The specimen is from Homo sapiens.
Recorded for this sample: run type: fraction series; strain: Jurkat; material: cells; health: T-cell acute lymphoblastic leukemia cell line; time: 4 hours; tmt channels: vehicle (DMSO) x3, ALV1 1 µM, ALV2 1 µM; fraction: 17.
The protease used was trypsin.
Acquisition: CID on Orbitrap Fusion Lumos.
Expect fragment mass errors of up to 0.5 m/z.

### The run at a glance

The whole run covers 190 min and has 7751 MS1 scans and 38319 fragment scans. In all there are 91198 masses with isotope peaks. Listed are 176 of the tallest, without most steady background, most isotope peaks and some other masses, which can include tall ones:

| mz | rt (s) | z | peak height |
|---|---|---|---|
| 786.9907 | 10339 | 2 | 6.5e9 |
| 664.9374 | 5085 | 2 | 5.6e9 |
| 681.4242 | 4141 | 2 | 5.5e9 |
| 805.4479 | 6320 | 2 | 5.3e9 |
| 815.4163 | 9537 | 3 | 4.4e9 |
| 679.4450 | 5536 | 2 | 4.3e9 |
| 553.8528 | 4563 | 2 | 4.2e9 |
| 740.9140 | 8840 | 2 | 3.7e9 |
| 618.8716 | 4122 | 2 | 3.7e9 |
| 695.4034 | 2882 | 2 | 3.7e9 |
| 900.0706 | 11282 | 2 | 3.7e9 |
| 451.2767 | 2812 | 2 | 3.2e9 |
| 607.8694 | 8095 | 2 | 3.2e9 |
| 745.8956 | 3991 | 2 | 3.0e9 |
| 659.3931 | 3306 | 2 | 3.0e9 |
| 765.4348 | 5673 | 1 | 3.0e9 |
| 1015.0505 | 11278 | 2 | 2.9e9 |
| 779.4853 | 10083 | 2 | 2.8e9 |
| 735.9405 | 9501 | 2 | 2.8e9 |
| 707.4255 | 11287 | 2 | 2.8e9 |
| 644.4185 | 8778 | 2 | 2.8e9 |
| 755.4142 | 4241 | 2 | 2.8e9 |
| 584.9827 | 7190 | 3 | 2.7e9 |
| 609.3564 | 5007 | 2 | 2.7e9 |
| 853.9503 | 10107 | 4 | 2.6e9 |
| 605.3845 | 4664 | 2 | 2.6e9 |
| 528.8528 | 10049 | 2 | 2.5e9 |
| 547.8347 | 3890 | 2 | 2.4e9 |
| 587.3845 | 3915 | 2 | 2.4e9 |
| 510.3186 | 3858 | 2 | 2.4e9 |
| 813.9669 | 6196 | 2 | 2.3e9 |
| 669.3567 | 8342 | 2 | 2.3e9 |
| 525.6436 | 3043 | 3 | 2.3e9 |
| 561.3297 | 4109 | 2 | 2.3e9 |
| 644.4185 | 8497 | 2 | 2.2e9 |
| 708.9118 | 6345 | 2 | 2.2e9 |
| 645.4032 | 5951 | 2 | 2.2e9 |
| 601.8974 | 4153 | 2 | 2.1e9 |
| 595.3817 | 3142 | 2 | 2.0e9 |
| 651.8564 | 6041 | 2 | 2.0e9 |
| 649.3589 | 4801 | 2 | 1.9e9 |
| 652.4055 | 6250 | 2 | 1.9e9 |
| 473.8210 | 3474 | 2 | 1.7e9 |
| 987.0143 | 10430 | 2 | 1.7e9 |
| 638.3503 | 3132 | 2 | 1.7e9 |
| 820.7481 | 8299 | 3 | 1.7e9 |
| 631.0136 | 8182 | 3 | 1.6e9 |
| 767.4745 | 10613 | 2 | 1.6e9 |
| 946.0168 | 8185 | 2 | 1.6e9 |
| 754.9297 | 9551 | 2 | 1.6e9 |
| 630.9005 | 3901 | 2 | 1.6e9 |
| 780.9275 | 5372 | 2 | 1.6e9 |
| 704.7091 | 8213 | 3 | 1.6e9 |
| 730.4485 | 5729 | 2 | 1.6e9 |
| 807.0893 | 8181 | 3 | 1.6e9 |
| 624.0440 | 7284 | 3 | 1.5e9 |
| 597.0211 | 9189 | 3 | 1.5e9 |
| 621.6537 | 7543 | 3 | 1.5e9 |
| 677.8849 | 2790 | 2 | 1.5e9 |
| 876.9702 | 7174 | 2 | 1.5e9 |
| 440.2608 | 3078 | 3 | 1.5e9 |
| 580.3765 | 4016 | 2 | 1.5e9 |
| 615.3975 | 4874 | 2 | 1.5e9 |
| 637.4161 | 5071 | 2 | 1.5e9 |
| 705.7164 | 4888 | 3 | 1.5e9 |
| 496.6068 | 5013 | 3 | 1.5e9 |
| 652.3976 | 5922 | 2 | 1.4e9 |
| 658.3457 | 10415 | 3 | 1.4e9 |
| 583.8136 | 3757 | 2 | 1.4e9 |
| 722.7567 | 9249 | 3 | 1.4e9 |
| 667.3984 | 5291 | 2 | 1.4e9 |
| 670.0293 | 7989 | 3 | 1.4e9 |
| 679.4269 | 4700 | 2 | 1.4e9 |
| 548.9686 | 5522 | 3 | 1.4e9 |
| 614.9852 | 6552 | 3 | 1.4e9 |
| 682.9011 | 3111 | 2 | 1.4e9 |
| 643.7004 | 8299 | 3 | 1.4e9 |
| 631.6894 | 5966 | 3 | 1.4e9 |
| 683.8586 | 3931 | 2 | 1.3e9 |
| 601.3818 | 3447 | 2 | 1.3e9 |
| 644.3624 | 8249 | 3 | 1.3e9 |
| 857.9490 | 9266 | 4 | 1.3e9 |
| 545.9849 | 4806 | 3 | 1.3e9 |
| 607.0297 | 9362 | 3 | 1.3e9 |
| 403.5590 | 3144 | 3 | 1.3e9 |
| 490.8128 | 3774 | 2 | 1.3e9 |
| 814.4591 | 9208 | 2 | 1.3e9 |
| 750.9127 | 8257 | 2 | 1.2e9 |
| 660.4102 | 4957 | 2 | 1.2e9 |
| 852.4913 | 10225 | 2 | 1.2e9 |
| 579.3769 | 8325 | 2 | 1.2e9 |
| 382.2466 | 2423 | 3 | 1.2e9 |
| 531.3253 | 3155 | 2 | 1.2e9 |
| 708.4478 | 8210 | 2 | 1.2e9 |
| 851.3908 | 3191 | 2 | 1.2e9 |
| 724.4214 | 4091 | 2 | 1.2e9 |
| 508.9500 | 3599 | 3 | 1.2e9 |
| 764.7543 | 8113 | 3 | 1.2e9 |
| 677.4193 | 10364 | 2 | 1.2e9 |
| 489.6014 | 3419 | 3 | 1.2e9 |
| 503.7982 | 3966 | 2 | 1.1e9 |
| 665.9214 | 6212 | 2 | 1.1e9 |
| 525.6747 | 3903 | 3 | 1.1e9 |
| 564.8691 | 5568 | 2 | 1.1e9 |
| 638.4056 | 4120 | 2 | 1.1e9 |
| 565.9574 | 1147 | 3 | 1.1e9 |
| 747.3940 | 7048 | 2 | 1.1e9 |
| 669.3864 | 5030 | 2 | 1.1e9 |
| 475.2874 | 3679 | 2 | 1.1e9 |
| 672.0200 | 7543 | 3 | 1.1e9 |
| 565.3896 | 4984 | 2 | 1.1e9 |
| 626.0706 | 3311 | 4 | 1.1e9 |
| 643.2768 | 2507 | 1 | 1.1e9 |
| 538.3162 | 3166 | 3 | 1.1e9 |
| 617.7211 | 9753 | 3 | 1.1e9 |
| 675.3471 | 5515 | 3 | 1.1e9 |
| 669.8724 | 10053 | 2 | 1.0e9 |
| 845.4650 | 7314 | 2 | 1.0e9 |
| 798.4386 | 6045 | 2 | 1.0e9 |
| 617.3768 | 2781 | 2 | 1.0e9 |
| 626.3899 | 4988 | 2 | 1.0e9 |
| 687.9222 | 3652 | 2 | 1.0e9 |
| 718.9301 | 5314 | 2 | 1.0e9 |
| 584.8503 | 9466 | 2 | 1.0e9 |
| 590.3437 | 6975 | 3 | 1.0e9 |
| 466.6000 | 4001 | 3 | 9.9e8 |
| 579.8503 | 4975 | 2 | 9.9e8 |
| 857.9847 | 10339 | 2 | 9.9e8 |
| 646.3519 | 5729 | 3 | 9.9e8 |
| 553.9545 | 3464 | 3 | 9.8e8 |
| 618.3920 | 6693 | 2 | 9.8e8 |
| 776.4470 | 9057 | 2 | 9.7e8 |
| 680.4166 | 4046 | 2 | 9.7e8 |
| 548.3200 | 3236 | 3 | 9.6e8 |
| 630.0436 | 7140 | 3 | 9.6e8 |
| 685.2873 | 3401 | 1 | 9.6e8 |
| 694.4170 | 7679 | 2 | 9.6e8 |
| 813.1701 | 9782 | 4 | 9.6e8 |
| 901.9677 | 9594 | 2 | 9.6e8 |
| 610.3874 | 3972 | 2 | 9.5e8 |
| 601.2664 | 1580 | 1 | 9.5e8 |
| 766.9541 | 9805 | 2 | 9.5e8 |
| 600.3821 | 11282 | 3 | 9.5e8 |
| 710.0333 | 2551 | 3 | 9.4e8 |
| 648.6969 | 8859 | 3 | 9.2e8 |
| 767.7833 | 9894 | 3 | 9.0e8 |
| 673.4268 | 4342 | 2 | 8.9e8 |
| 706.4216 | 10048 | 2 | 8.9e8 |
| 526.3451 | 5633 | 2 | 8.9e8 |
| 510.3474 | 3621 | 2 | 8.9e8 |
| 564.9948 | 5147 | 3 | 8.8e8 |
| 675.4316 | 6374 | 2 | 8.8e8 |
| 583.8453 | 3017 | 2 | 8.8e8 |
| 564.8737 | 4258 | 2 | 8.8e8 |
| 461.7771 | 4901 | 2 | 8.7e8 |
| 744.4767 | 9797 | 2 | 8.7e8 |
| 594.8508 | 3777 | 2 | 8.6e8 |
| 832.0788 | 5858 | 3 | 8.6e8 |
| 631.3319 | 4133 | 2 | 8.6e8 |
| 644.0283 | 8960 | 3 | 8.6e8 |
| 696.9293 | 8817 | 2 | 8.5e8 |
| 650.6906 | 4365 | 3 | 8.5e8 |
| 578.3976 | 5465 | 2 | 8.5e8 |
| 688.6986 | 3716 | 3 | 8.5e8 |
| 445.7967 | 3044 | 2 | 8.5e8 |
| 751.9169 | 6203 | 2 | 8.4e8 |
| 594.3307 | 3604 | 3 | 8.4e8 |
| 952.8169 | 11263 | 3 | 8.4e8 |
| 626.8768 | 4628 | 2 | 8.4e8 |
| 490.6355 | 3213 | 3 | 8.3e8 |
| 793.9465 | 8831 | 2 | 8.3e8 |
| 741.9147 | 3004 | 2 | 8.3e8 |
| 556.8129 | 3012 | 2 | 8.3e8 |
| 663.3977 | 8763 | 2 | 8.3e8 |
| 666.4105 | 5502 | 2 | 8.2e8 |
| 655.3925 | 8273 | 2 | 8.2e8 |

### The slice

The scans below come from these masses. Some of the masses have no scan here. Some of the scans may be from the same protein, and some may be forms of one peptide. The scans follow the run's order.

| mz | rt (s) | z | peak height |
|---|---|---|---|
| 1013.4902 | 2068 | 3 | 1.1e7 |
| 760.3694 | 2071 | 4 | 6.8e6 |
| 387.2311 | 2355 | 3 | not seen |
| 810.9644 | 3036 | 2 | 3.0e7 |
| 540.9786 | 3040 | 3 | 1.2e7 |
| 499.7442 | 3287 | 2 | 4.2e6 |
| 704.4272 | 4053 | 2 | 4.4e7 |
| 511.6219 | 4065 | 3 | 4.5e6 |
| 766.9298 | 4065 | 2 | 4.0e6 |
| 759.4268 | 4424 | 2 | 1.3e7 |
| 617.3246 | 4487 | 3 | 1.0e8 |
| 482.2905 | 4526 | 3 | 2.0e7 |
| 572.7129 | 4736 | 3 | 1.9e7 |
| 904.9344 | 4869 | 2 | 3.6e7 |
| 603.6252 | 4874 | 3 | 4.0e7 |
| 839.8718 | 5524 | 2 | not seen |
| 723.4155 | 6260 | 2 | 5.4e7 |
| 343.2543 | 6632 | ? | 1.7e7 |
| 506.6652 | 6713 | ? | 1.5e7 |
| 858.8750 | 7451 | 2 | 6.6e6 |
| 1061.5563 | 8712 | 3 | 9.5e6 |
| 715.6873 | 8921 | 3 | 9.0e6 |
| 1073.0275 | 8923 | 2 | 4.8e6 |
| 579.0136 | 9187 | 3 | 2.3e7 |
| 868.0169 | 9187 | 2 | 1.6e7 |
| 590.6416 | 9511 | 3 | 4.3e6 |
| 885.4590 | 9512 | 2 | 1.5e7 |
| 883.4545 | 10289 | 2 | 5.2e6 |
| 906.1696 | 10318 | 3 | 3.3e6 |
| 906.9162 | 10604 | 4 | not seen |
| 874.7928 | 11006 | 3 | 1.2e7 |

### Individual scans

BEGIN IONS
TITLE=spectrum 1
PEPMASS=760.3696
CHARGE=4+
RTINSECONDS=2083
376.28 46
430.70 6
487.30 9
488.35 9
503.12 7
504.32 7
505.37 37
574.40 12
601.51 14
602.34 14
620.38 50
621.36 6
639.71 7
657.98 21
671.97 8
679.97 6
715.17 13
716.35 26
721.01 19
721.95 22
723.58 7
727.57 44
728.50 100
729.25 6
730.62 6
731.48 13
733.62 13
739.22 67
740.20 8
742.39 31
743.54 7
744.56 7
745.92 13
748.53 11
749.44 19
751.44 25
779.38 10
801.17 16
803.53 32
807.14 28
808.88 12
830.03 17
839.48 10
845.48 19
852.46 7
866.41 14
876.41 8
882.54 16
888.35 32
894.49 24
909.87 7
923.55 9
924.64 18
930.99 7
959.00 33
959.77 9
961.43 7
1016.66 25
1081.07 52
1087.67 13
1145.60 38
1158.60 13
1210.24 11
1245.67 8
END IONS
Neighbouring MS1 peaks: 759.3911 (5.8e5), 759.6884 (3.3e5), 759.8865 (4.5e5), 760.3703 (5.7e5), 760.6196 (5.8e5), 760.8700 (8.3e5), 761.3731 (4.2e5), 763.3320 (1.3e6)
Candidates:
1) (+229.16)-NGSLDSPGK(+229.16)QDTEEDEEEDEK(+229.16): 99%
Explained peaks:
1081.07,b16++
620.38,y3+
376.28,y1+
1145.60,b17++
505.37,y2+
959.00,b14++
803.53,b6+
716.35,b5+
1016.66,b15++
894.49,b13++
721.95,b10++
657.98,b9++
749.44,y4+
830.03,b12++
882.54,b7-H2O+
601.51,b4+
731.48,y4-H2O+
1210.24,b18++
779.38,b11++
488.35,b3+
487.30,y2-H2O+
621.36,y3+ M+1

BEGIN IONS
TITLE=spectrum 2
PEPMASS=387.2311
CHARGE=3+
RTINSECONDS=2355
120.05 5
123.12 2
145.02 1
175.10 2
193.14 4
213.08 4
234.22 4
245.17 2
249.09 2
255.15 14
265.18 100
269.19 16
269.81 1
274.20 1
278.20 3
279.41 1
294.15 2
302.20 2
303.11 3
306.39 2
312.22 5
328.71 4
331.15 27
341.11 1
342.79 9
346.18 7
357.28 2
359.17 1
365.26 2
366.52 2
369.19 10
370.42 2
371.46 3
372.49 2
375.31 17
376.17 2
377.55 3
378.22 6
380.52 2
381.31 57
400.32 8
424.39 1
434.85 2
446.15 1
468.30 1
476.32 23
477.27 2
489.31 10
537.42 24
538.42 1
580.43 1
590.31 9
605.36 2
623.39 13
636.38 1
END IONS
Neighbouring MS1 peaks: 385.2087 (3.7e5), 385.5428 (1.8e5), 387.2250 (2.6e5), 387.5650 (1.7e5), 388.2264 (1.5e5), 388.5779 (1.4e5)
Candidates:
1) (+229.16)-LGHFTTVR: 99%
Explained peaks:
537.42,b3+
476.32,y4+
375.31,y3+
269.19,b3++
623.39,y5+
342.79,b4++
400.32,b2+
120.05,immonium F
312.22,y5++
376.17,y3+ M+1
175.10,y1+
477.27,y4+ M+1
538.42,b3+ M+1

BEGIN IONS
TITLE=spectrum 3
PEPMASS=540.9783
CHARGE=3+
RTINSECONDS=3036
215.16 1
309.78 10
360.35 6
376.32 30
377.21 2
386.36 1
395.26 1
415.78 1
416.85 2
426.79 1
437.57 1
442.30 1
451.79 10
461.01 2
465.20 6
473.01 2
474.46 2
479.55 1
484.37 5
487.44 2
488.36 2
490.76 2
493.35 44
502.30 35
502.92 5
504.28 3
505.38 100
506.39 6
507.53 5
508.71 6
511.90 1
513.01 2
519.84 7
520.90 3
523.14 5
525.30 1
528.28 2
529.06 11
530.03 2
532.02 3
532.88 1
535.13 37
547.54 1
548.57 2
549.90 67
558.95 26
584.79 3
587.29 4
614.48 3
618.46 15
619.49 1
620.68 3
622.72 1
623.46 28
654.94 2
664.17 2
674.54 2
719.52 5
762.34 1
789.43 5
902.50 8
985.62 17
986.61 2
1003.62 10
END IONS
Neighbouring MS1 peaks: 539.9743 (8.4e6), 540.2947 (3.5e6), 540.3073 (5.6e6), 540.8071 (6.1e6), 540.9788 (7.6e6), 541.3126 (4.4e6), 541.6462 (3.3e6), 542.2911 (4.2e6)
Candidates:
1) (+229.16)-QTQSDLTIEK(+229.16): 99%
Explained peaks:
505.38,y2+
549.90,b8-H2O++
493.35,b7-H2O++
535.13,precursor-H2O+++
502.30,b7++
376.32,y1+
623.46,b9++ or y9-H2O++
558.95,b8++
985.62,b7-H2O+
618.46,y3+
309.78,y3++
451.79,b6++
1003.62,b7+
902.50,b6+
360.35,y4++
506.39,y2+ M+1
789.43,b5+
719.52,y4+
587.29,b3+
614.48,b9-H2O++
488.36,y2-NH3+
474.46,y6++
377.21,y1+ M+1
986.61,b7-H2O+ M+1
619.49,y3+ M+1

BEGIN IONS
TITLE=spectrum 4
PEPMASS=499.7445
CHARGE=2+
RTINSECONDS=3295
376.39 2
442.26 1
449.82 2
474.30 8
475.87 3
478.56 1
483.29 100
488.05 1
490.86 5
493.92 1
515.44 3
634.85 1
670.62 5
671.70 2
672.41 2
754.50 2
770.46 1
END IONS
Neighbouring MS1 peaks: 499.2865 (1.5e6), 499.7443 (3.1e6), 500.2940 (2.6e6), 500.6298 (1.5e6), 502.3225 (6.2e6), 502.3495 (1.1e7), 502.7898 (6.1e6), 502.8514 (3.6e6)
Candidates:
1) (+42.01)-WVQGHSSR: 65%
Explained peaks:
490.86,precursor-H2O++

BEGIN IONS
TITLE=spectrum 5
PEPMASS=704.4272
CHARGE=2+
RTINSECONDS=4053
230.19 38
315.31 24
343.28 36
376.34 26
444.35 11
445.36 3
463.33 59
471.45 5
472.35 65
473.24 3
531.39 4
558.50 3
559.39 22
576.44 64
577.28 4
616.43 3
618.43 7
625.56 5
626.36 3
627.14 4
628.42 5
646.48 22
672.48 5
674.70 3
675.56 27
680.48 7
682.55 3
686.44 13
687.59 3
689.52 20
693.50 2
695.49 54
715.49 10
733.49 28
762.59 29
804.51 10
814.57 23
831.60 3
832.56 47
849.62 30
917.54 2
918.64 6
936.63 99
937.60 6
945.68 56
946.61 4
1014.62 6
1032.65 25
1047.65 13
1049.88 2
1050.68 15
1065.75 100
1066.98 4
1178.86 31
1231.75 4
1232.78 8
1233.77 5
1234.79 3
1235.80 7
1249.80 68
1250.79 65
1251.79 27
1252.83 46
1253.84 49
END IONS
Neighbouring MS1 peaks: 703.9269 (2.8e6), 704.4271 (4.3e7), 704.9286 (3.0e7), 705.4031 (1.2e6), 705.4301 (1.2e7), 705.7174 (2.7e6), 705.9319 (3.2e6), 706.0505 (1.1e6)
Candidates:
1) (+229.16)-IESSSVLSK(+229.16): 99%
Explained peaks:
1065.75,y8+
936.63,y7+
472.35,b2+
576.44,y3+
463.33,y2+
945.68,b7+
695.49,precursor-H2O++
832.56,b6+
343.28,b1+
849.62,y6+
762.59,y5+
733.49,b5+
675.56,y4+
376.34,y1+
1032.65,b8+
315.31,a1+
814.57,b6-H2O+
559.39,b3+
646.48,b4+
1047.65,y8-H2O+
444.35,a2+
715.49,b5-H2O+
804.51,a6+
618.43,a4+
1014.62,b8-H2O+
918.64,y7-H2O+
937.60,y7+ M+1
628.42,b4-H2O+
577.28,y3+ M+1
531.39,a3+
946.61,b7+ M+1
558.50,y3-H2O+
473.24,b2+ M+1
831.60,y6-H2O+
917.54,a7+

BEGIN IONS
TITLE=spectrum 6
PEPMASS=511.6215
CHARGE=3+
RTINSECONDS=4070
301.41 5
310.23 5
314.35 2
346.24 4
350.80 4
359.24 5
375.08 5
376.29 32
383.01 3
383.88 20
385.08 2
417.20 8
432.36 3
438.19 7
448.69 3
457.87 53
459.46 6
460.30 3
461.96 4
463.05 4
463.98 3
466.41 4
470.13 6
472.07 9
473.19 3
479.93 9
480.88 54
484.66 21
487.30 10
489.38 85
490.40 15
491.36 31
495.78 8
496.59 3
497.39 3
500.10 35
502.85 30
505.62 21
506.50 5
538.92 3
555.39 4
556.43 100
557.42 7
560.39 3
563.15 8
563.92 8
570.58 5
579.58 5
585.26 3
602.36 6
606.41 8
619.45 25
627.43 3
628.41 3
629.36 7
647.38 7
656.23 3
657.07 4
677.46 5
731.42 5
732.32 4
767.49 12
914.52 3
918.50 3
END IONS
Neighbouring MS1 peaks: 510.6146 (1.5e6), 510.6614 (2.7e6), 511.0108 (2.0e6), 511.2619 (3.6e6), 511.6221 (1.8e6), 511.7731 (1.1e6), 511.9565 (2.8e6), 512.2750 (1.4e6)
Candidates:
1) (+229.16)-VQVPNM(+15.99)QDK(+229.16): 99%
Explained peaks:
556.43,b3+
489.38,y6++
457.87,b6++
376.29,y1+
491.36,y2+
619.45,y3+
505.62,precursor-H2O+++
383.88,y4++
767.49,b5+
557.42,b3+ M+1
538.92,y7++
914.52,b6+

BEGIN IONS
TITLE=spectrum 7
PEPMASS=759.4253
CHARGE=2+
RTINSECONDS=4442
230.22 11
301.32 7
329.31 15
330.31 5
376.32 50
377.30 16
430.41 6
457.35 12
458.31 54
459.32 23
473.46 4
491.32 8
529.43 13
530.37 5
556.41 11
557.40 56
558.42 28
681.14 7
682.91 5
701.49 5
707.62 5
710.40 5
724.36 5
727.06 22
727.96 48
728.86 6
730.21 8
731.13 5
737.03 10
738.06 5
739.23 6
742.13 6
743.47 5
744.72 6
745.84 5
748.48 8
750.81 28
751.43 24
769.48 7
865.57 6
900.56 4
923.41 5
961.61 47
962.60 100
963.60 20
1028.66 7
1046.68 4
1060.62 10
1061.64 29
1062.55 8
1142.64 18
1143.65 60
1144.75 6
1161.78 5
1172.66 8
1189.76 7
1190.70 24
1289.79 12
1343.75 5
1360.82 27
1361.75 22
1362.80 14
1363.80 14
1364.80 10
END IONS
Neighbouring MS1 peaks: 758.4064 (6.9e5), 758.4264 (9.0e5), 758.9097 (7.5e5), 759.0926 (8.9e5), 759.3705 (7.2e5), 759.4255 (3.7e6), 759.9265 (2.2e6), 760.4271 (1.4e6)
Candidates:
1) (+229.16)-VQ(+0.98)VPNMQDK(+229.16): 35%
2) (+229.16)-VQVPNMQ(+0.98)DK(+229.16): 35%
3) (+229.16)-VQVPN(+0.98)MQDK(+229.16): 25%
Localization is not certain.
Explained peaks for the first candidate:
557.40,b3+
458.31,b2+
376.32,y1+
961.61,y6+
750.81,precursor-H2O++
751.43,b5-NH3+
1142.64,b8+
377.30,y1+ M+1
329.31,b1+
529.43,a3+
1060.62,y7+
491.32,y2+
1172.66,y8-NH3+
301.32,a1+
1189.76,y8+
430.41,a2+

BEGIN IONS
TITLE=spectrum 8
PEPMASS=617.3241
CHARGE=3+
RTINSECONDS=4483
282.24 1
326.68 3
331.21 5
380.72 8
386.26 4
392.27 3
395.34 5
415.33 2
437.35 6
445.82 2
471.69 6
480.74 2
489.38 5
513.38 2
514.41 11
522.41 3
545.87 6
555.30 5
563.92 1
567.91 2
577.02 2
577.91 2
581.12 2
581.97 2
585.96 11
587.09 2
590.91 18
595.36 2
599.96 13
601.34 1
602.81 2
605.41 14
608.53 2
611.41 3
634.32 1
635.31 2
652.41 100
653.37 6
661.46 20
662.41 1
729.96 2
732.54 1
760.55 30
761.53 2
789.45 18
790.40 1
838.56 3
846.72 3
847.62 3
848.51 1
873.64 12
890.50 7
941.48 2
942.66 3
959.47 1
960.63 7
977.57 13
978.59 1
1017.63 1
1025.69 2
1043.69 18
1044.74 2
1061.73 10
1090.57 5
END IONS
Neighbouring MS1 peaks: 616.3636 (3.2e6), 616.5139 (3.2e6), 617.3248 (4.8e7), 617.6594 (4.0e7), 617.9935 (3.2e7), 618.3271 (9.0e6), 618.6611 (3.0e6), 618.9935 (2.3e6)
Candidates:
1) (+229.16)-GQVFVLSTHPYGC(+57.02)R: 99%
Explained peaks:
652.41,y5+
760.55,b5+
661.46,b4+
1043.69,b8-H2O+
590.91,b9-H2O++
789.45,y6+
599.96,b9++
977.57,y8+
873.64,b6+
514.41,b3+
1061.73,b8+
380.72,b5++
890.50,y7+
960.63,b7+
545.87,y9++
653.37,y5+ M+1
395.34,y6++
555.30,y4+
489.38,y8++
1090.57,y9+
942.66,b7-H2O+
392.27,y3+
838.56,b13++
445.82,y7++
761.53,b5+ M+1
1044.74,b8-H2O+ M+1
790.40,y6+ M+1
978.59,y8+ M+1
662.41,b4+ M+1

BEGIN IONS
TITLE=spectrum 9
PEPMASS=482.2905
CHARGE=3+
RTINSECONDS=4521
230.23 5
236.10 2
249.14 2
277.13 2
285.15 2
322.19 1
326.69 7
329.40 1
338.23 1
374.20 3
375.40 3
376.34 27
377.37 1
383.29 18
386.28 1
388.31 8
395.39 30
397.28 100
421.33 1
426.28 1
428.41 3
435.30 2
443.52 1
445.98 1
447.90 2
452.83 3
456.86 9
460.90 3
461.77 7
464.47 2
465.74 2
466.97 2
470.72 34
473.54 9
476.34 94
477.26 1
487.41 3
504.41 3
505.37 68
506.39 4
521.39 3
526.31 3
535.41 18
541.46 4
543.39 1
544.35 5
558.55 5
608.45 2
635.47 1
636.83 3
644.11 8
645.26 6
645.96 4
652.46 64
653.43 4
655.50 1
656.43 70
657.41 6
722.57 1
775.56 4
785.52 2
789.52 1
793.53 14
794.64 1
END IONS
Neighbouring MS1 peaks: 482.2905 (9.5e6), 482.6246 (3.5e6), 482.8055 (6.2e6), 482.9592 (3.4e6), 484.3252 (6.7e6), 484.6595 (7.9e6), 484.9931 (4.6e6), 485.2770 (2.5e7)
Candidates:
1) (+229.16)-VVLDHFEK(+229.16): 99%
Explained peaks:
397.28,b5++
476.34,precursor-H2O+++
656.43,b4+
505.37,y2+
652.46,y3+
470.72,b6++
395.39,y4++
376.34,y1+
535.41,b7++
793.53,b5+
388.31,b5-H2O++
657.41,b4+ M+1
653.43,y3+ M+1
541.46,b3+
775.56,b5-H2O+
506.39,y2+ M+1
487.41,y2-H2O+
428.41,b2+
452.83,y5++
377.37,y1+ M+1
794.64,b5+ M+1

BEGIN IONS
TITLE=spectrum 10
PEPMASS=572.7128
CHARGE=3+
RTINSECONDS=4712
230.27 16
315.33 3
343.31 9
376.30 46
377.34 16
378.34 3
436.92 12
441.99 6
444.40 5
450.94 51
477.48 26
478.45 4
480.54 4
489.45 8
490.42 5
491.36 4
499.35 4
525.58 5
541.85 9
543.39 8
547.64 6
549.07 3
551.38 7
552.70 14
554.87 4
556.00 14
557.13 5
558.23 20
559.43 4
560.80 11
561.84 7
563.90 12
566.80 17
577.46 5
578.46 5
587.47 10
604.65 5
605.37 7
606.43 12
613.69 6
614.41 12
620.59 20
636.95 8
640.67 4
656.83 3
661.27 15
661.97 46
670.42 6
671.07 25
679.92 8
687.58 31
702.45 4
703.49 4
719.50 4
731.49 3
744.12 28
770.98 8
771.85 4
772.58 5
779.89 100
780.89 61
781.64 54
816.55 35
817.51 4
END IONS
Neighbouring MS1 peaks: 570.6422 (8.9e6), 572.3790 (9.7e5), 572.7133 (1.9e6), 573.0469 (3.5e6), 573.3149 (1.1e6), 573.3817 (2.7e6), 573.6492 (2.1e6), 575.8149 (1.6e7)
Candidates:
1) (+229.16)-LTVK(+229.16)PIETK(+229.16): 99%
Explained peaks:
450.94,b4++
376.30,y1+
661.97,b8-H2O++
816.55,y5+
687.58,y8++
477.48,y2+
671.07,b8++
620.59,b7++
566.80,precursor-H2O+++
377.34,y1+ M+1
556.00,b6++
606.43,y3+
587.47,y6++
343.31,b1+
543.39,b3+
636.95,y7++
444.40,b2+
817.51,y5+ M+1
719.50,y4+
478.45,y2+ M+1
499.35,b5++
315.33,a1+

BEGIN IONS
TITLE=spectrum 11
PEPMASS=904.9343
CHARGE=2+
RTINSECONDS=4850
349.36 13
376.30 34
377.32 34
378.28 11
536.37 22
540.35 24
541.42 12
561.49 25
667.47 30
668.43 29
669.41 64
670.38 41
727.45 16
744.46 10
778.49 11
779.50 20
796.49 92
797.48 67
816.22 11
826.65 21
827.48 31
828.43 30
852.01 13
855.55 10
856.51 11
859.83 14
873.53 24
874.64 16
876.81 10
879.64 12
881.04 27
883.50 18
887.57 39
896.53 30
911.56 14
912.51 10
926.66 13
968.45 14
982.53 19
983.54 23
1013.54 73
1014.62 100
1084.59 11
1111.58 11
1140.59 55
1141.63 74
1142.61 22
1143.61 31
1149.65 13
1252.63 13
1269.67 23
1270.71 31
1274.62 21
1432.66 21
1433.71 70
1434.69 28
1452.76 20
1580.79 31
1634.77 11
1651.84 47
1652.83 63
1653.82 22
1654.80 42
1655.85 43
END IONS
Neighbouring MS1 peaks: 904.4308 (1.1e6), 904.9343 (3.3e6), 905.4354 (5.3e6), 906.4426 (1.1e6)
Candidates:
1) (+229.16)-FYEGTADEMC(+57.02)K(+229.16): 99%
Explained peaks:
796.49,y4+
1013.54,b7+
1433.71,b10+
669.41,b3+
1140.59,y8+
377.32,b1+
376.30,y1+
827.48,b5+
667.47,y3+
1434.69,b10+ M+1
540.35,b2+
1269.67,y9+
1142.61,b8+
536.37,y2+
1432.66,y10+
779.50,y4-NH3+
982.53,y6+
911.56,y5+
349.36,a1+
1252.63,y9-NH3+
378.28,b1+ M+1
778.49,y4-H2O+
912.51,y5+ M+1

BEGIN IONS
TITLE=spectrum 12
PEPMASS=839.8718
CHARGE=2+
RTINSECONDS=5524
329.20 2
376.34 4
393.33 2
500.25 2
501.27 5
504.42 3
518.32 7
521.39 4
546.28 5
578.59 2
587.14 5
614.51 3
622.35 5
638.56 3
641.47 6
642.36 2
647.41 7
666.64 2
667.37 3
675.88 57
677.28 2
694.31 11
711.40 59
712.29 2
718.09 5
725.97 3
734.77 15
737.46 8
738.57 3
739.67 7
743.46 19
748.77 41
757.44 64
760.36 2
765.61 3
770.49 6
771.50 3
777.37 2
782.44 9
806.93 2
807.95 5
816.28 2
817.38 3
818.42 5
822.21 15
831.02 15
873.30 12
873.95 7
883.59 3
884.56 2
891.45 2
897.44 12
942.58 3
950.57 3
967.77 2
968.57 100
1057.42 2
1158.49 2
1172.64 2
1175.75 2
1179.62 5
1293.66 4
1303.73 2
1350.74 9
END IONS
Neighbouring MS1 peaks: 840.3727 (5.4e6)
Candidates:
1) (+229.16)-YQTDC(+57.02)APNNGYF: 99%
Explained peaks:
968.57,b6+
711.40,y6+
831.02,precursor-H2O++
897.44,b5+
694.31,y6-NH3+
782.44,y7+
1350.74,b10+
737.46,b4+
1179.62,b8+
622.35,b3+
1293.66,b9+
521.39,b2+
738.57,b4+ M+1
504.42,b2-NH3+
942.58,y8+
950.57,b6-H2O+
712.29,y6+ M+1
393.33,b1+
1057.42,y9+
329.20,y2+
1158.49,y10+
500.25,y4+

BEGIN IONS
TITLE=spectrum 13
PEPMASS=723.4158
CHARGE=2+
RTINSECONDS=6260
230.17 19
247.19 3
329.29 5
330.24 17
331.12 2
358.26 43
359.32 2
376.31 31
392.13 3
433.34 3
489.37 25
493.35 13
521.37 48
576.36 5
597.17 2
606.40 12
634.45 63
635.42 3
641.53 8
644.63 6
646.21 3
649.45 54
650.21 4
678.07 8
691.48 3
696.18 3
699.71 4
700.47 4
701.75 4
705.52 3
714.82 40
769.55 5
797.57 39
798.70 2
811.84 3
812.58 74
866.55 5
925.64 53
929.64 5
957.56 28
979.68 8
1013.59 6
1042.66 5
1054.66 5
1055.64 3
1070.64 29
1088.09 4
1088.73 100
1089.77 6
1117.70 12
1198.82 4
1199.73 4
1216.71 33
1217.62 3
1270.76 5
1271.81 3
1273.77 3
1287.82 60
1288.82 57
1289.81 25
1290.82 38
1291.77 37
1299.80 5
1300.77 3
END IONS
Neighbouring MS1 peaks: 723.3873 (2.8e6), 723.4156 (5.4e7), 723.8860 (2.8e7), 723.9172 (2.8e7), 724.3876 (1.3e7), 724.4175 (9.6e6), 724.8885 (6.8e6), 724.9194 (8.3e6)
Candidates:
1) (+229.16)-QYLYC(+57.02)LK(+229.16): 99%
Explained peaks:
1088.73,y6+
812.58,y4+
634.45,b3+
649.45,y3+
925.64,y5+
521.37,b2+
358.26,b1+
714.82,precursor-H2O++
797.57,b4+
376.31,y1+
1070.64,b6+
957.56,b5+
489.37,y2+
330.24,a1+
493.35,a2+
606.40,a3+
1089.77,y6+ M+1
929.64,a5+
1042.66,a6+
769.55,a4+
635.42,b3+ M+1
798.70,b4+ M+1

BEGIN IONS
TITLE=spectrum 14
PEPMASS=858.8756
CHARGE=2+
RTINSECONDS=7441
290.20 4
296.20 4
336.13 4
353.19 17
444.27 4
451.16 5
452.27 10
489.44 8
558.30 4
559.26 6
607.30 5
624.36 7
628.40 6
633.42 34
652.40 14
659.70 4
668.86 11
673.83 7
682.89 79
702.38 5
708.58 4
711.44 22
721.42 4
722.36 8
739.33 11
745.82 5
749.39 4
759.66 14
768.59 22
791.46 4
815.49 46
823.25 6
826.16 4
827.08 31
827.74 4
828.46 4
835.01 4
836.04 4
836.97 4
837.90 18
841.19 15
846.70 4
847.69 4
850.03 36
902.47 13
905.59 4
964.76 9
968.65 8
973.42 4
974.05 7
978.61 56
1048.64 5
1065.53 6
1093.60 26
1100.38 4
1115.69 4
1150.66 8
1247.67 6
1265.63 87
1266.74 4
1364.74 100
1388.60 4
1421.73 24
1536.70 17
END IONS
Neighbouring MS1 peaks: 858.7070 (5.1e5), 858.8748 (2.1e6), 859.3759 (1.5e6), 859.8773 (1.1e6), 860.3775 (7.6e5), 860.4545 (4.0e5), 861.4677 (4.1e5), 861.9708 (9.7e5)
Candidates:
1) (+229.16)-VC(+57.02)YYYDGDVGNY: 99%
Explained peaks:
1364.74,b9+
1265.63,b8+
978.61,b5+
815.49,b4+
850.03,precursor-H2O++
1093.60,b6+
1421.73,b10+
353.19,y3+
652.40,b3+
902.47,y8+
739.33,y7+
452.27,y4+
722.36,y7-NH3+
1150.66,b7+
489.44,b2+
1065.53,y9+
1247.67,b8-H2O+
607.30,y6-NH3+
1266.74,b8+ M+1
721.42,y7-H2O+
1388.60,y11+
336.13,y3-NH3+
296.20,y2+

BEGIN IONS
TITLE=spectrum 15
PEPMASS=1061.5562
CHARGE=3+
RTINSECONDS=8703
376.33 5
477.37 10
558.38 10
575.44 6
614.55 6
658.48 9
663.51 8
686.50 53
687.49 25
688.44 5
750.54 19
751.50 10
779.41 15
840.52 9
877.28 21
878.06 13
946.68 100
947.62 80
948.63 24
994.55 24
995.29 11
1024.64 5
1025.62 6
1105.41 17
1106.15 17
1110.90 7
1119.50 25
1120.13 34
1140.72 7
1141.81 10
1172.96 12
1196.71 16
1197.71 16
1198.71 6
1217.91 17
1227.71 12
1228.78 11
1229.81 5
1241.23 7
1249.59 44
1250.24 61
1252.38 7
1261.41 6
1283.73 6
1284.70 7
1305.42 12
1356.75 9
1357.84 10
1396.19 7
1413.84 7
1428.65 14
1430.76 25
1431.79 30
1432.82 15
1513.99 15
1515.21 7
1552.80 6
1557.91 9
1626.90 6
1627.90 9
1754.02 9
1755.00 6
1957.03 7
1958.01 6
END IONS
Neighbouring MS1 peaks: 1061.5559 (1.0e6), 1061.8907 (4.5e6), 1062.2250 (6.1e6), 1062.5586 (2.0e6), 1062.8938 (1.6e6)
Candidates:
1) (+229.16)-VTQQPGPSGDSFPVSLESGHPVSWTK(+229.16): 99%
Explained peaks:
946.68,y6+
686.50,b4+
1249.59,y22++
1430.76,b12+
687.49,b4+ M+1
1119.50,b20++
877.28,y14++
750.54,y4+
1196.71,b10+
1227.71,y9+
1228.78,y9+ M+1
751.50,y4+ M+1
558.38,b3+
1357.84,y10+ M+1
477.37,y2+
1356.75,y10+
840.52,b6+
658.48,a4+
663.51,y3+
1413.84,b12-NH3+
1140.72,y8+
1626.90,b14+
614.55,y9++
1283.73,b11+
1024.64,b8+
376.33,y1+

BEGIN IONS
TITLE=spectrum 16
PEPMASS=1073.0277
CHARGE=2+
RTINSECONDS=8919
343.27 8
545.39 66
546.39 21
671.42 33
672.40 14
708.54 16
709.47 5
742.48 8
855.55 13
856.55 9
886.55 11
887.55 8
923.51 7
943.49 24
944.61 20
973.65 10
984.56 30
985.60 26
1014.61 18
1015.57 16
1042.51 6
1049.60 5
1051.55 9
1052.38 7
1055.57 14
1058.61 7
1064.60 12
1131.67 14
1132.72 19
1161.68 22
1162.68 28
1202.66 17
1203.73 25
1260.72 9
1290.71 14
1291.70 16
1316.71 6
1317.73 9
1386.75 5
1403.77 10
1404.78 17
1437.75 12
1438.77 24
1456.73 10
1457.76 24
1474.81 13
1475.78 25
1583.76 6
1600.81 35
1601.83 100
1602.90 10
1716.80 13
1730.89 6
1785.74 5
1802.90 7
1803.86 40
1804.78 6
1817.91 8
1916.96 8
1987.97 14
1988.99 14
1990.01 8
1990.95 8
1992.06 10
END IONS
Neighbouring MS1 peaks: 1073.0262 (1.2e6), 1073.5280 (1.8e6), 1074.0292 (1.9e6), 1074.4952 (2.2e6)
Candidates:
1) (+229.16)-ISDYFEFAGGSAPGTSPGR: 99%
Explained peaks:
545.39,b3+
1600.81,y16+
671.42,y7+
984.56,b6+
943.49,y11+
1161.68,y13+
546.39,b3+ M+1
1014.61,y12+
1202.66,b8+
708.54,b4+
672.40,y7+ M+1
1131.67,b7+
1290.71,y14+
855.55,b5+
1474.81,b12+
1437.75,y15+
886.55,y10+
1456.73,b12-H2O+
1403.77,b11+
856.55,b5+ M+1
742.48,y8+
343.27,b1+
887.55,y10+ M+1
1802.90,y18+
1316.71,b10+
1583.76,y16-NH3+
1386.75,b11-NH3+
709.47,b4+ M+1
1785.74,y18-NH3+

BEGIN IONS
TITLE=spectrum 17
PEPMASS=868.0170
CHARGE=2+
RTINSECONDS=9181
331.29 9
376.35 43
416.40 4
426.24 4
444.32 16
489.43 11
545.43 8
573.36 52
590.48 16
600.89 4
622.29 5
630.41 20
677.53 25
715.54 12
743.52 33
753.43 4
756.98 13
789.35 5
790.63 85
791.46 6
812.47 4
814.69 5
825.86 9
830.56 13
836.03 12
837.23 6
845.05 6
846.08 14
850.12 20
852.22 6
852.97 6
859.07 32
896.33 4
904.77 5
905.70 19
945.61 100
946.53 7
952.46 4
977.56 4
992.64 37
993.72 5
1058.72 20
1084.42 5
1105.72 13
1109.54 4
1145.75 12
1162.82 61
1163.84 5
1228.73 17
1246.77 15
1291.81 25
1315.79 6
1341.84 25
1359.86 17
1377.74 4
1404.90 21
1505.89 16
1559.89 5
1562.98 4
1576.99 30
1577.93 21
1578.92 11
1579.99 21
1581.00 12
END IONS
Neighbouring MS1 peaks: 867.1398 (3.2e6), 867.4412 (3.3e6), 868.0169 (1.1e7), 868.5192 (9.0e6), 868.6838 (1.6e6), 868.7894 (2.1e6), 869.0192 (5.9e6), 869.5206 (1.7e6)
Candidates:
1) (+229.16)-TLEGLSDLSTIK(+229.16): 99%
Explained peaks:
945.61,b7+
790.63,y5+
1162.82,y9+
573.36,b3+
376.35,y1+
992.64,y7+
743.52,b5+
859.07,precursor-H2O++
677.53,y4+
1341.84,b11-H2O+
1291.81,y10+
1404.90,y11+
630.41,b4+
1058.72,b8+
905.70,y6+
1359.86,b11+
1228.73,b10-H2O+
590.48,y3+
444.32,b2+
1246.77,b10+
1105.72,y8+
830.56,b6+
1145.75,b9+
715.54,a5+
489.43,y2+
331.29,b1+
545.43,a3+
946.53,b7+ M+1
791.46,y5+ M+1
993.72,y7+ M+1
1163.84,y9+ M+1
426.24,b2-H2O+
416.40,a2+
812.47,b6-H2O+

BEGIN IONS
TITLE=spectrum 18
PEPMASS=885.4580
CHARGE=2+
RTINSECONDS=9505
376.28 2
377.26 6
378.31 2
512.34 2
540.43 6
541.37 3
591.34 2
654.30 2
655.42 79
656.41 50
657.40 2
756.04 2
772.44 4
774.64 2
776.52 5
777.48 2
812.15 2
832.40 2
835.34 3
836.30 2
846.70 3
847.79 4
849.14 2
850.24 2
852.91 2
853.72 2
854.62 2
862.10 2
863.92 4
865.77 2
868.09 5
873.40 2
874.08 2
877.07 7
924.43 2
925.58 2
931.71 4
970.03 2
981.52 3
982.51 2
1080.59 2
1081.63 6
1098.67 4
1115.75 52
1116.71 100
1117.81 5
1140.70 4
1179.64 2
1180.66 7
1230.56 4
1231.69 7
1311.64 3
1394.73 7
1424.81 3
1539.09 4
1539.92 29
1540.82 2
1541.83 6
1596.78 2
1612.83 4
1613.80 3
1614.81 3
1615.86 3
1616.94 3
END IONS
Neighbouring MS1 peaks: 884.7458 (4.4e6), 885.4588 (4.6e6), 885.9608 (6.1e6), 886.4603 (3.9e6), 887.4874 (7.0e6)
Candidates:
1) (+229.16)-FYDPTAGVVMLDGR: 99%
Explained peaks:
655.42,b3+
1115.75,y11+
377.26,b1+
540.43,b2+
772.44,y7-NH3+
1098.67,y11-NH3+
846.70,y8+
981.52,b7+
512.34,a2+
1179.64,b9+
378.31,b1+ M+1
591.34,y5+

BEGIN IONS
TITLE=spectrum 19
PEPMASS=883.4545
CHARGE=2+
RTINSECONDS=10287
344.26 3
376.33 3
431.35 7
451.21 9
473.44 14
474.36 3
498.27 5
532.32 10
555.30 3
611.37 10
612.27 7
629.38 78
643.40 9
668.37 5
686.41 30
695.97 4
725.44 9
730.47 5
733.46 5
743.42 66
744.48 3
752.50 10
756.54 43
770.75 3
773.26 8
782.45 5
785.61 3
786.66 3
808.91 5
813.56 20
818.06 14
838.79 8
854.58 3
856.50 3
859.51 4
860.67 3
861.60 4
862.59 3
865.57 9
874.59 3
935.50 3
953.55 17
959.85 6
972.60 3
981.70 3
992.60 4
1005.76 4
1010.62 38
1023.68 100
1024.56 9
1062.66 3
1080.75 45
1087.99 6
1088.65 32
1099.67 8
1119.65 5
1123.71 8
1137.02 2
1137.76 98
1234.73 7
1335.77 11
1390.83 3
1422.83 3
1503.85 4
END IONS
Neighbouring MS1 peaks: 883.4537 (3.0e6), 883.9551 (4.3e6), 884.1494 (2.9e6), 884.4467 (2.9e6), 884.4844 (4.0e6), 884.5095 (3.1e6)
Candidates:
1) (+229.16)-NSPDLGPIGGPPN(+0.98)GML: 95%
Explained peaks:
1023.68,b8+
1137.76,b10+
629.38,y6+
743.42,y8+
1080.75,b9+
756.54,b5+
1010.62,y11+
686.41,y7+
813.56,b6+
953.55,y10+
1335.77,y14+
532.32,y5+
611.37,y6-H2O+
643.40,b4+
1024.56,b8+ M+1
725.44,y8-H2O+
1123.71,y12+
1234.73,b11+
431.35,b2+
668.37,y7-H2O+
1119.65,b10-H2O+
1005.76,b8-H2O+
992.60,y11-H2O+
1503.85,b14+
344.26,b1+
1062.66,b9-H2O+
785.61,a6+
874.59,precursor-H2O++
1422.83,y15+
744.48,y8+ M+1
856.50,y9+

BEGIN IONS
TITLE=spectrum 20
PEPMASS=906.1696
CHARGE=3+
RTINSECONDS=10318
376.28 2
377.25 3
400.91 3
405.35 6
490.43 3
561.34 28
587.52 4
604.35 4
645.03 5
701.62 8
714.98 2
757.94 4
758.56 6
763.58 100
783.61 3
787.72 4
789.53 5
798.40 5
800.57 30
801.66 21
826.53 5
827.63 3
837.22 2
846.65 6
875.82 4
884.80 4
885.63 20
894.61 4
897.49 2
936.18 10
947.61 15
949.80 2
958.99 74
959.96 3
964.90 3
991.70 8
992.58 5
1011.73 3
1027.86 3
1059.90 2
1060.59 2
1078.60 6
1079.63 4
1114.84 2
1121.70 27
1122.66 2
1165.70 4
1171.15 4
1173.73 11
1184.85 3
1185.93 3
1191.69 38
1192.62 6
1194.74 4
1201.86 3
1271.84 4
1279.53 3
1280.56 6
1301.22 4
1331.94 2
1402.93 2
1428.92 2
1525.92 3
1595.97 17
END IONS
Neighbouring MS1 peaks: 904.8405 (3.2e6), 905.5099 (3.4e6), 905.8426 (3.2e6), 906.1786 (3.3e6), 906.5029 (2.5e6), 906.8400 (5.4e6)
Candidates:
1) (+229.16)-VPPPPETPM(+15.99)PPPLPPTPDQVIVR: 90%
Explained peaks:
763.58,y14++
1191.69,b9+
561.34,y10++
1121.70,y10+
885.63,y16++
1595.97,b13+
947.61,b7+
1173.73,b9-H2O+
936.18,y17++
1192.62,b9+ M+1
846.65,b6+
789.53,b13-H2O++
826.53,y7+
1165.70,b20++
1194.74,y22++
1525.92,y14+
827.63,y7+ M+1
837.22,y15++
1331.94,y12+
714.98,y13++
1428.92,y13+
1122.66,y10+ M+1

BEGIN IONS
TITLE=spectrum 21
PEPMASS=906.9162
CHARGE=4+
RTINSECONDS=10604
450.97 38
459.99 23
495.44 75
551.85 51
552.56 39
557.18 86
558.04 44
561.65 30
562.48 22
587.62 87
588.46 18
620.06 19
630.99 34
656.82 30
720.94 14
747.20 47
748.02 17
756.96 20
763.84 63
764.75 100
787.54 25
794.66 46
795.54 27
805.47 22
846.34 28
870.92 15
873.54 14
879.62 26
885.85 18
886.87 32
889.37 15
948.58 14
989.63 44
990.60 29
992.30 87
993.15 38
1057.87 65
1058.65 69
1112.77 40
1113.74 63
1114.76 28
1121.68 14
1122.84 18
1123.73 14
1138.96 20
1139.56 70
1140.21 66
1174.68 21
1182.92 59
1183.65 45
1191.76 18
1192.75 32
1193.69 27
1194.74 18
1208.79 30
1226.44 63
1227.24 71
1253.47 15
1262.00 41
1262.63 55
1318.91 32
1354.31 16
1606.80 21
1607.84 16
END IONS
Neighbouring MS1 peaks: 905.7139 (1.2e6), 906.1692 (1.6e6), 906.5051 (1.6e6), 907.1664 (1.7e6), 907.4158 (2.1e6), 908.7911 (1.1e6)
Candidates: unknown

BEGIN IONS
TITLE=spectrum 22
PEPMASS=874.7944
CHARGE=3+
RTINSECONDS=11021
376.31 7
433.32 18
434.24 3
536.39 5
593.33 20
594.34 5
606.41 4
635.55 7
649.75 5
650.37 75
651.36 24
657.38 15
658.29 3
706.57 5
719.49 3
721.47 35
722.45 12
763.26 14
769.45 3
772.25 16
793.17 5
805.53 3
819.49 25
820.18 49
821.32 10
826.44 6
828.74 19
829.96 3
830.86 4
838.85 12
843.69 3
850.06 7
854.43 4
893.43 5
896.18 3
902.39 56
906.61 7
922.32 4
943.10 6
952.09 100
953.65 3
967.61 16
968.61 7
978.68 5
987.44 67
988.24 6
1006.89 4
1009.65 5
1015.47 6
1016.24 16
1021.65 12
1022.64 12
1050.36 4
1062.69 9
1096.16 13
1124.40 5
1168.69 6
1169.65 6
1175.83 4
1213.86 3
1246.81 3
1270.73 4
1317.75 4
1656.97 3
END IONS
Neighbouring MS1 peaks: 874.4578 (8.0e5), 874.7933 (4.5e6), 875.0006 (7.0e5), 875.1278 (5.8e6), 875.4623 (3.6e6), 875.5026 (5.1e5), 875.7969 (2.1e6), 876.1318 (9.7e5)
Candidates:
1) (+229.16)-PGGSEPPAVFTGDTLFVAGC(+57.02)GK(+229.16): 99%
Explained peaks:
650.37,y4+
987.44,b18++
902.39,b16++
721.47,y5+ or b13++
819.49,b15-H2O++
651.36,y4+ M+1
593.33,y3+
828.74,b15++
433.32,y2+
967.61,y7+
772.25,b14++
657.38,b5+
1021.65,b9+
1062.69,y8-H2O+
968.61,y7+ M+1
376.31,y1+
635.55,b11++
1015.47,b19++
1168.69,b10+
594.34,y3+ M+1
434.24,y2+ M+1
658.29,b5+ M+1

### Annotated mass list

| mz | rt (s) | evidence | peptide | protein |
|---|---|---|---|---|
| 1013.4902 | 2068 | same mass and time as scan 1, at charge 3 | (+229.16)-NGSLDSPGK(+229.16)QDTEEDEEEDEK(+229.16) | NUDC |
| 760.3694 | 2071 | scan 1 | (+229.16)-NGSLDSPGK(+229.16)QDTEEDEEEDEK(+229.16) | NUDC |
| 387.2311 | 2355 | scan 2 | (+229.16)-LGHFTTVR | TLK2 (or a close relative) |
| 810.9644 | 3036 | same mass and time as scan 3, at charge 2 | (+229.16)-QTQSDLTIEK(+229.16) | TLK2 |
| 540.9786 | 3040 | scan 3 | (+229.16)-QTQSDLTIEK(+229.16) | TLK2 |
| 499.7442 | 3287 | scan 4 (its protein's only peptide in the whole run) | (+42.01)-WVQGHSSR (uncertain) | STK31, if the peptide is right (rests on one peptide) |
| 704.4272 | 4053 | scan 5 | (+229.16)-IESSSVLSK(+229.16) | PIAS2 |
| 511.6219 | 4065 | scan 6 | (+229.16)-VQVPNM(+15.99)QDK(+229.16) | SF3A1 |
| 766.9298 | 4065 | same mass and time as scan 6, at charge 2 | (+229.16)-VQVPNM(+15.99)QDK(+229.16) | SF3A1 |
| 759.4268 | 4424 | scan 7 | (+229.16)-VQ(+0.98)VPNMQDK(+229.16) (site uncertain) | SF3A1 |
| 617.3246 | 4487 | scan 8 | (+229.16)-GQVFVLSTHPYGC(+57.02)R | PUM2 |
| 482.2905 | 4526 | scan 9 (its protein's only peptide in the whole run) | (+229.16)-VVLDHFEK(+229.16) | NSUN3 (rests on one peptide) |
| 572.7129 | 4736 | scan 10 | (+229.16)-LTVK(+229.16)PIETK(+229.16) | PSME3IP1 |
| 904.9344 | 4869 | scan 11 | (+229.16)-FYEGTADEMC(+57.02)K(+229.16) | HAGH |
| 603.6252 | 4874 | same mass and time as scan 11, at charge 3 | (+229.16)-FYEGTADEMC(+57.02)K(+229.16) | HAGH |
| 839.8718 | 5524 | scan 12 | (+229.16)-YQTDC(+57.02)APNNGYF | NOMO2 (or a close relative) |
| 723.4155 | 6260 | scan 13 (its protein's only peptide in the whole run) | (+229.16)-QYLYC(+57.02)LK(+229.16) | TRAPPC13 (rests on one peptide) |
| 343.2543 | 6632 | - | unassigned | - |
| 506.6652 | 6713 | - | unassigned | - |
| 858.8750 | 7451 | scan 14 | (+229.16)-VC(+57.02)YYYDGDVGNY | HDAC1 |
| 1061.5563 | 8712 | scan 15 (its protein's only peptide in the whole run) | (+229.16)-VTQQPGPSGDSFPVSLESGHPVSWTK(+229.16) | MARS2 (rests on one peptide) |
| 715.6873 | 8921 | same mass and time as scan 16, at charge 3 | (+229.16)-ISDYFEFAGGSAPGTSPGR | TLK2 |
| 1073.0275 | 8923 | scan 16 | (+229.16)-ISDYFEFAGGSAPGTSPGR | TLK2 |
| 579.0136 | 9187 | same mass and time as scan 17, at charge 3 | (+229.16)-TLEGLSDLSTIK(+229.16) | PIAS2 |
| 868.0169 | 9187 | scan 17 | (+229.16)-TLEGLSDLSTIK(+229.16) | PIAS2 |
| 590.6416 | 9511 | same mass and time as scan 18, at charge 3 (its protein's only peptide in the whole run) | (+229.16)-FYDPTAGVVMLDGR | ABCB8 (rests on one peptide) |
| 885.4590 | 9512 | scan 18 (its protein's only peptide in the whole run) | (+229.16)-FYDPTAGVVMLDGR | ABCB8 (rests on one peptide) |
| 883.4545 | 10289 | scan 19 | (+229.16)-NSPDLGPIGGPPN(+0.98)GML | PUM2 |
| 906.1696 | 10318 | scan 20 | (+229.16)-VPPPPETPM(+15.99)PPPLPPTPDQVIVR | SF3A1 |
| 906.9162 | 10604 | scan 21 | unassigned | - |
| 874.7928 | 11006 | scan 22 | (+229.16)-PGGSEPPAVFTGDTLFVAGC(+57.02)GK(+229.16) | HAGH |

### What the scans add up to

- Scans 2, 3 and 16: 3 peptides of Serine/threonine-protein kinase tousled-like 2 (TLK2, Q86UE8). These scans cover residues 84-102, 207-216 and 296-303 of its 772 residues. 1 of the peptides could also come from a close relative.
- Scans 5 and 17: 2 peptides of E3 SUMO-protein ligase PIAS2 (PIAS2, O75928). These scans cover residues 68-79 and 444-452 of its 621 residues.
- Scans 6, 7 and 20: 2 peptides of Splicing factor 3A subunit 1 (SF3A1, Q15459). These scans cover residues 368-390 and 709-717 of its 793 residues.
- Scans 8 and 19: 2 peptides of Pumilio homolog 2 (PUM2, Q8TB72). These scans cover residues 875-888 and 1051-1066 of its 1066 residues.
- Scans 11 and 22: 2 peptides of Hydroxyacylglutathione hydrolase, mitochondrial (HAGH, Q16775). These scans cover residues 170-202 of its 308 residues.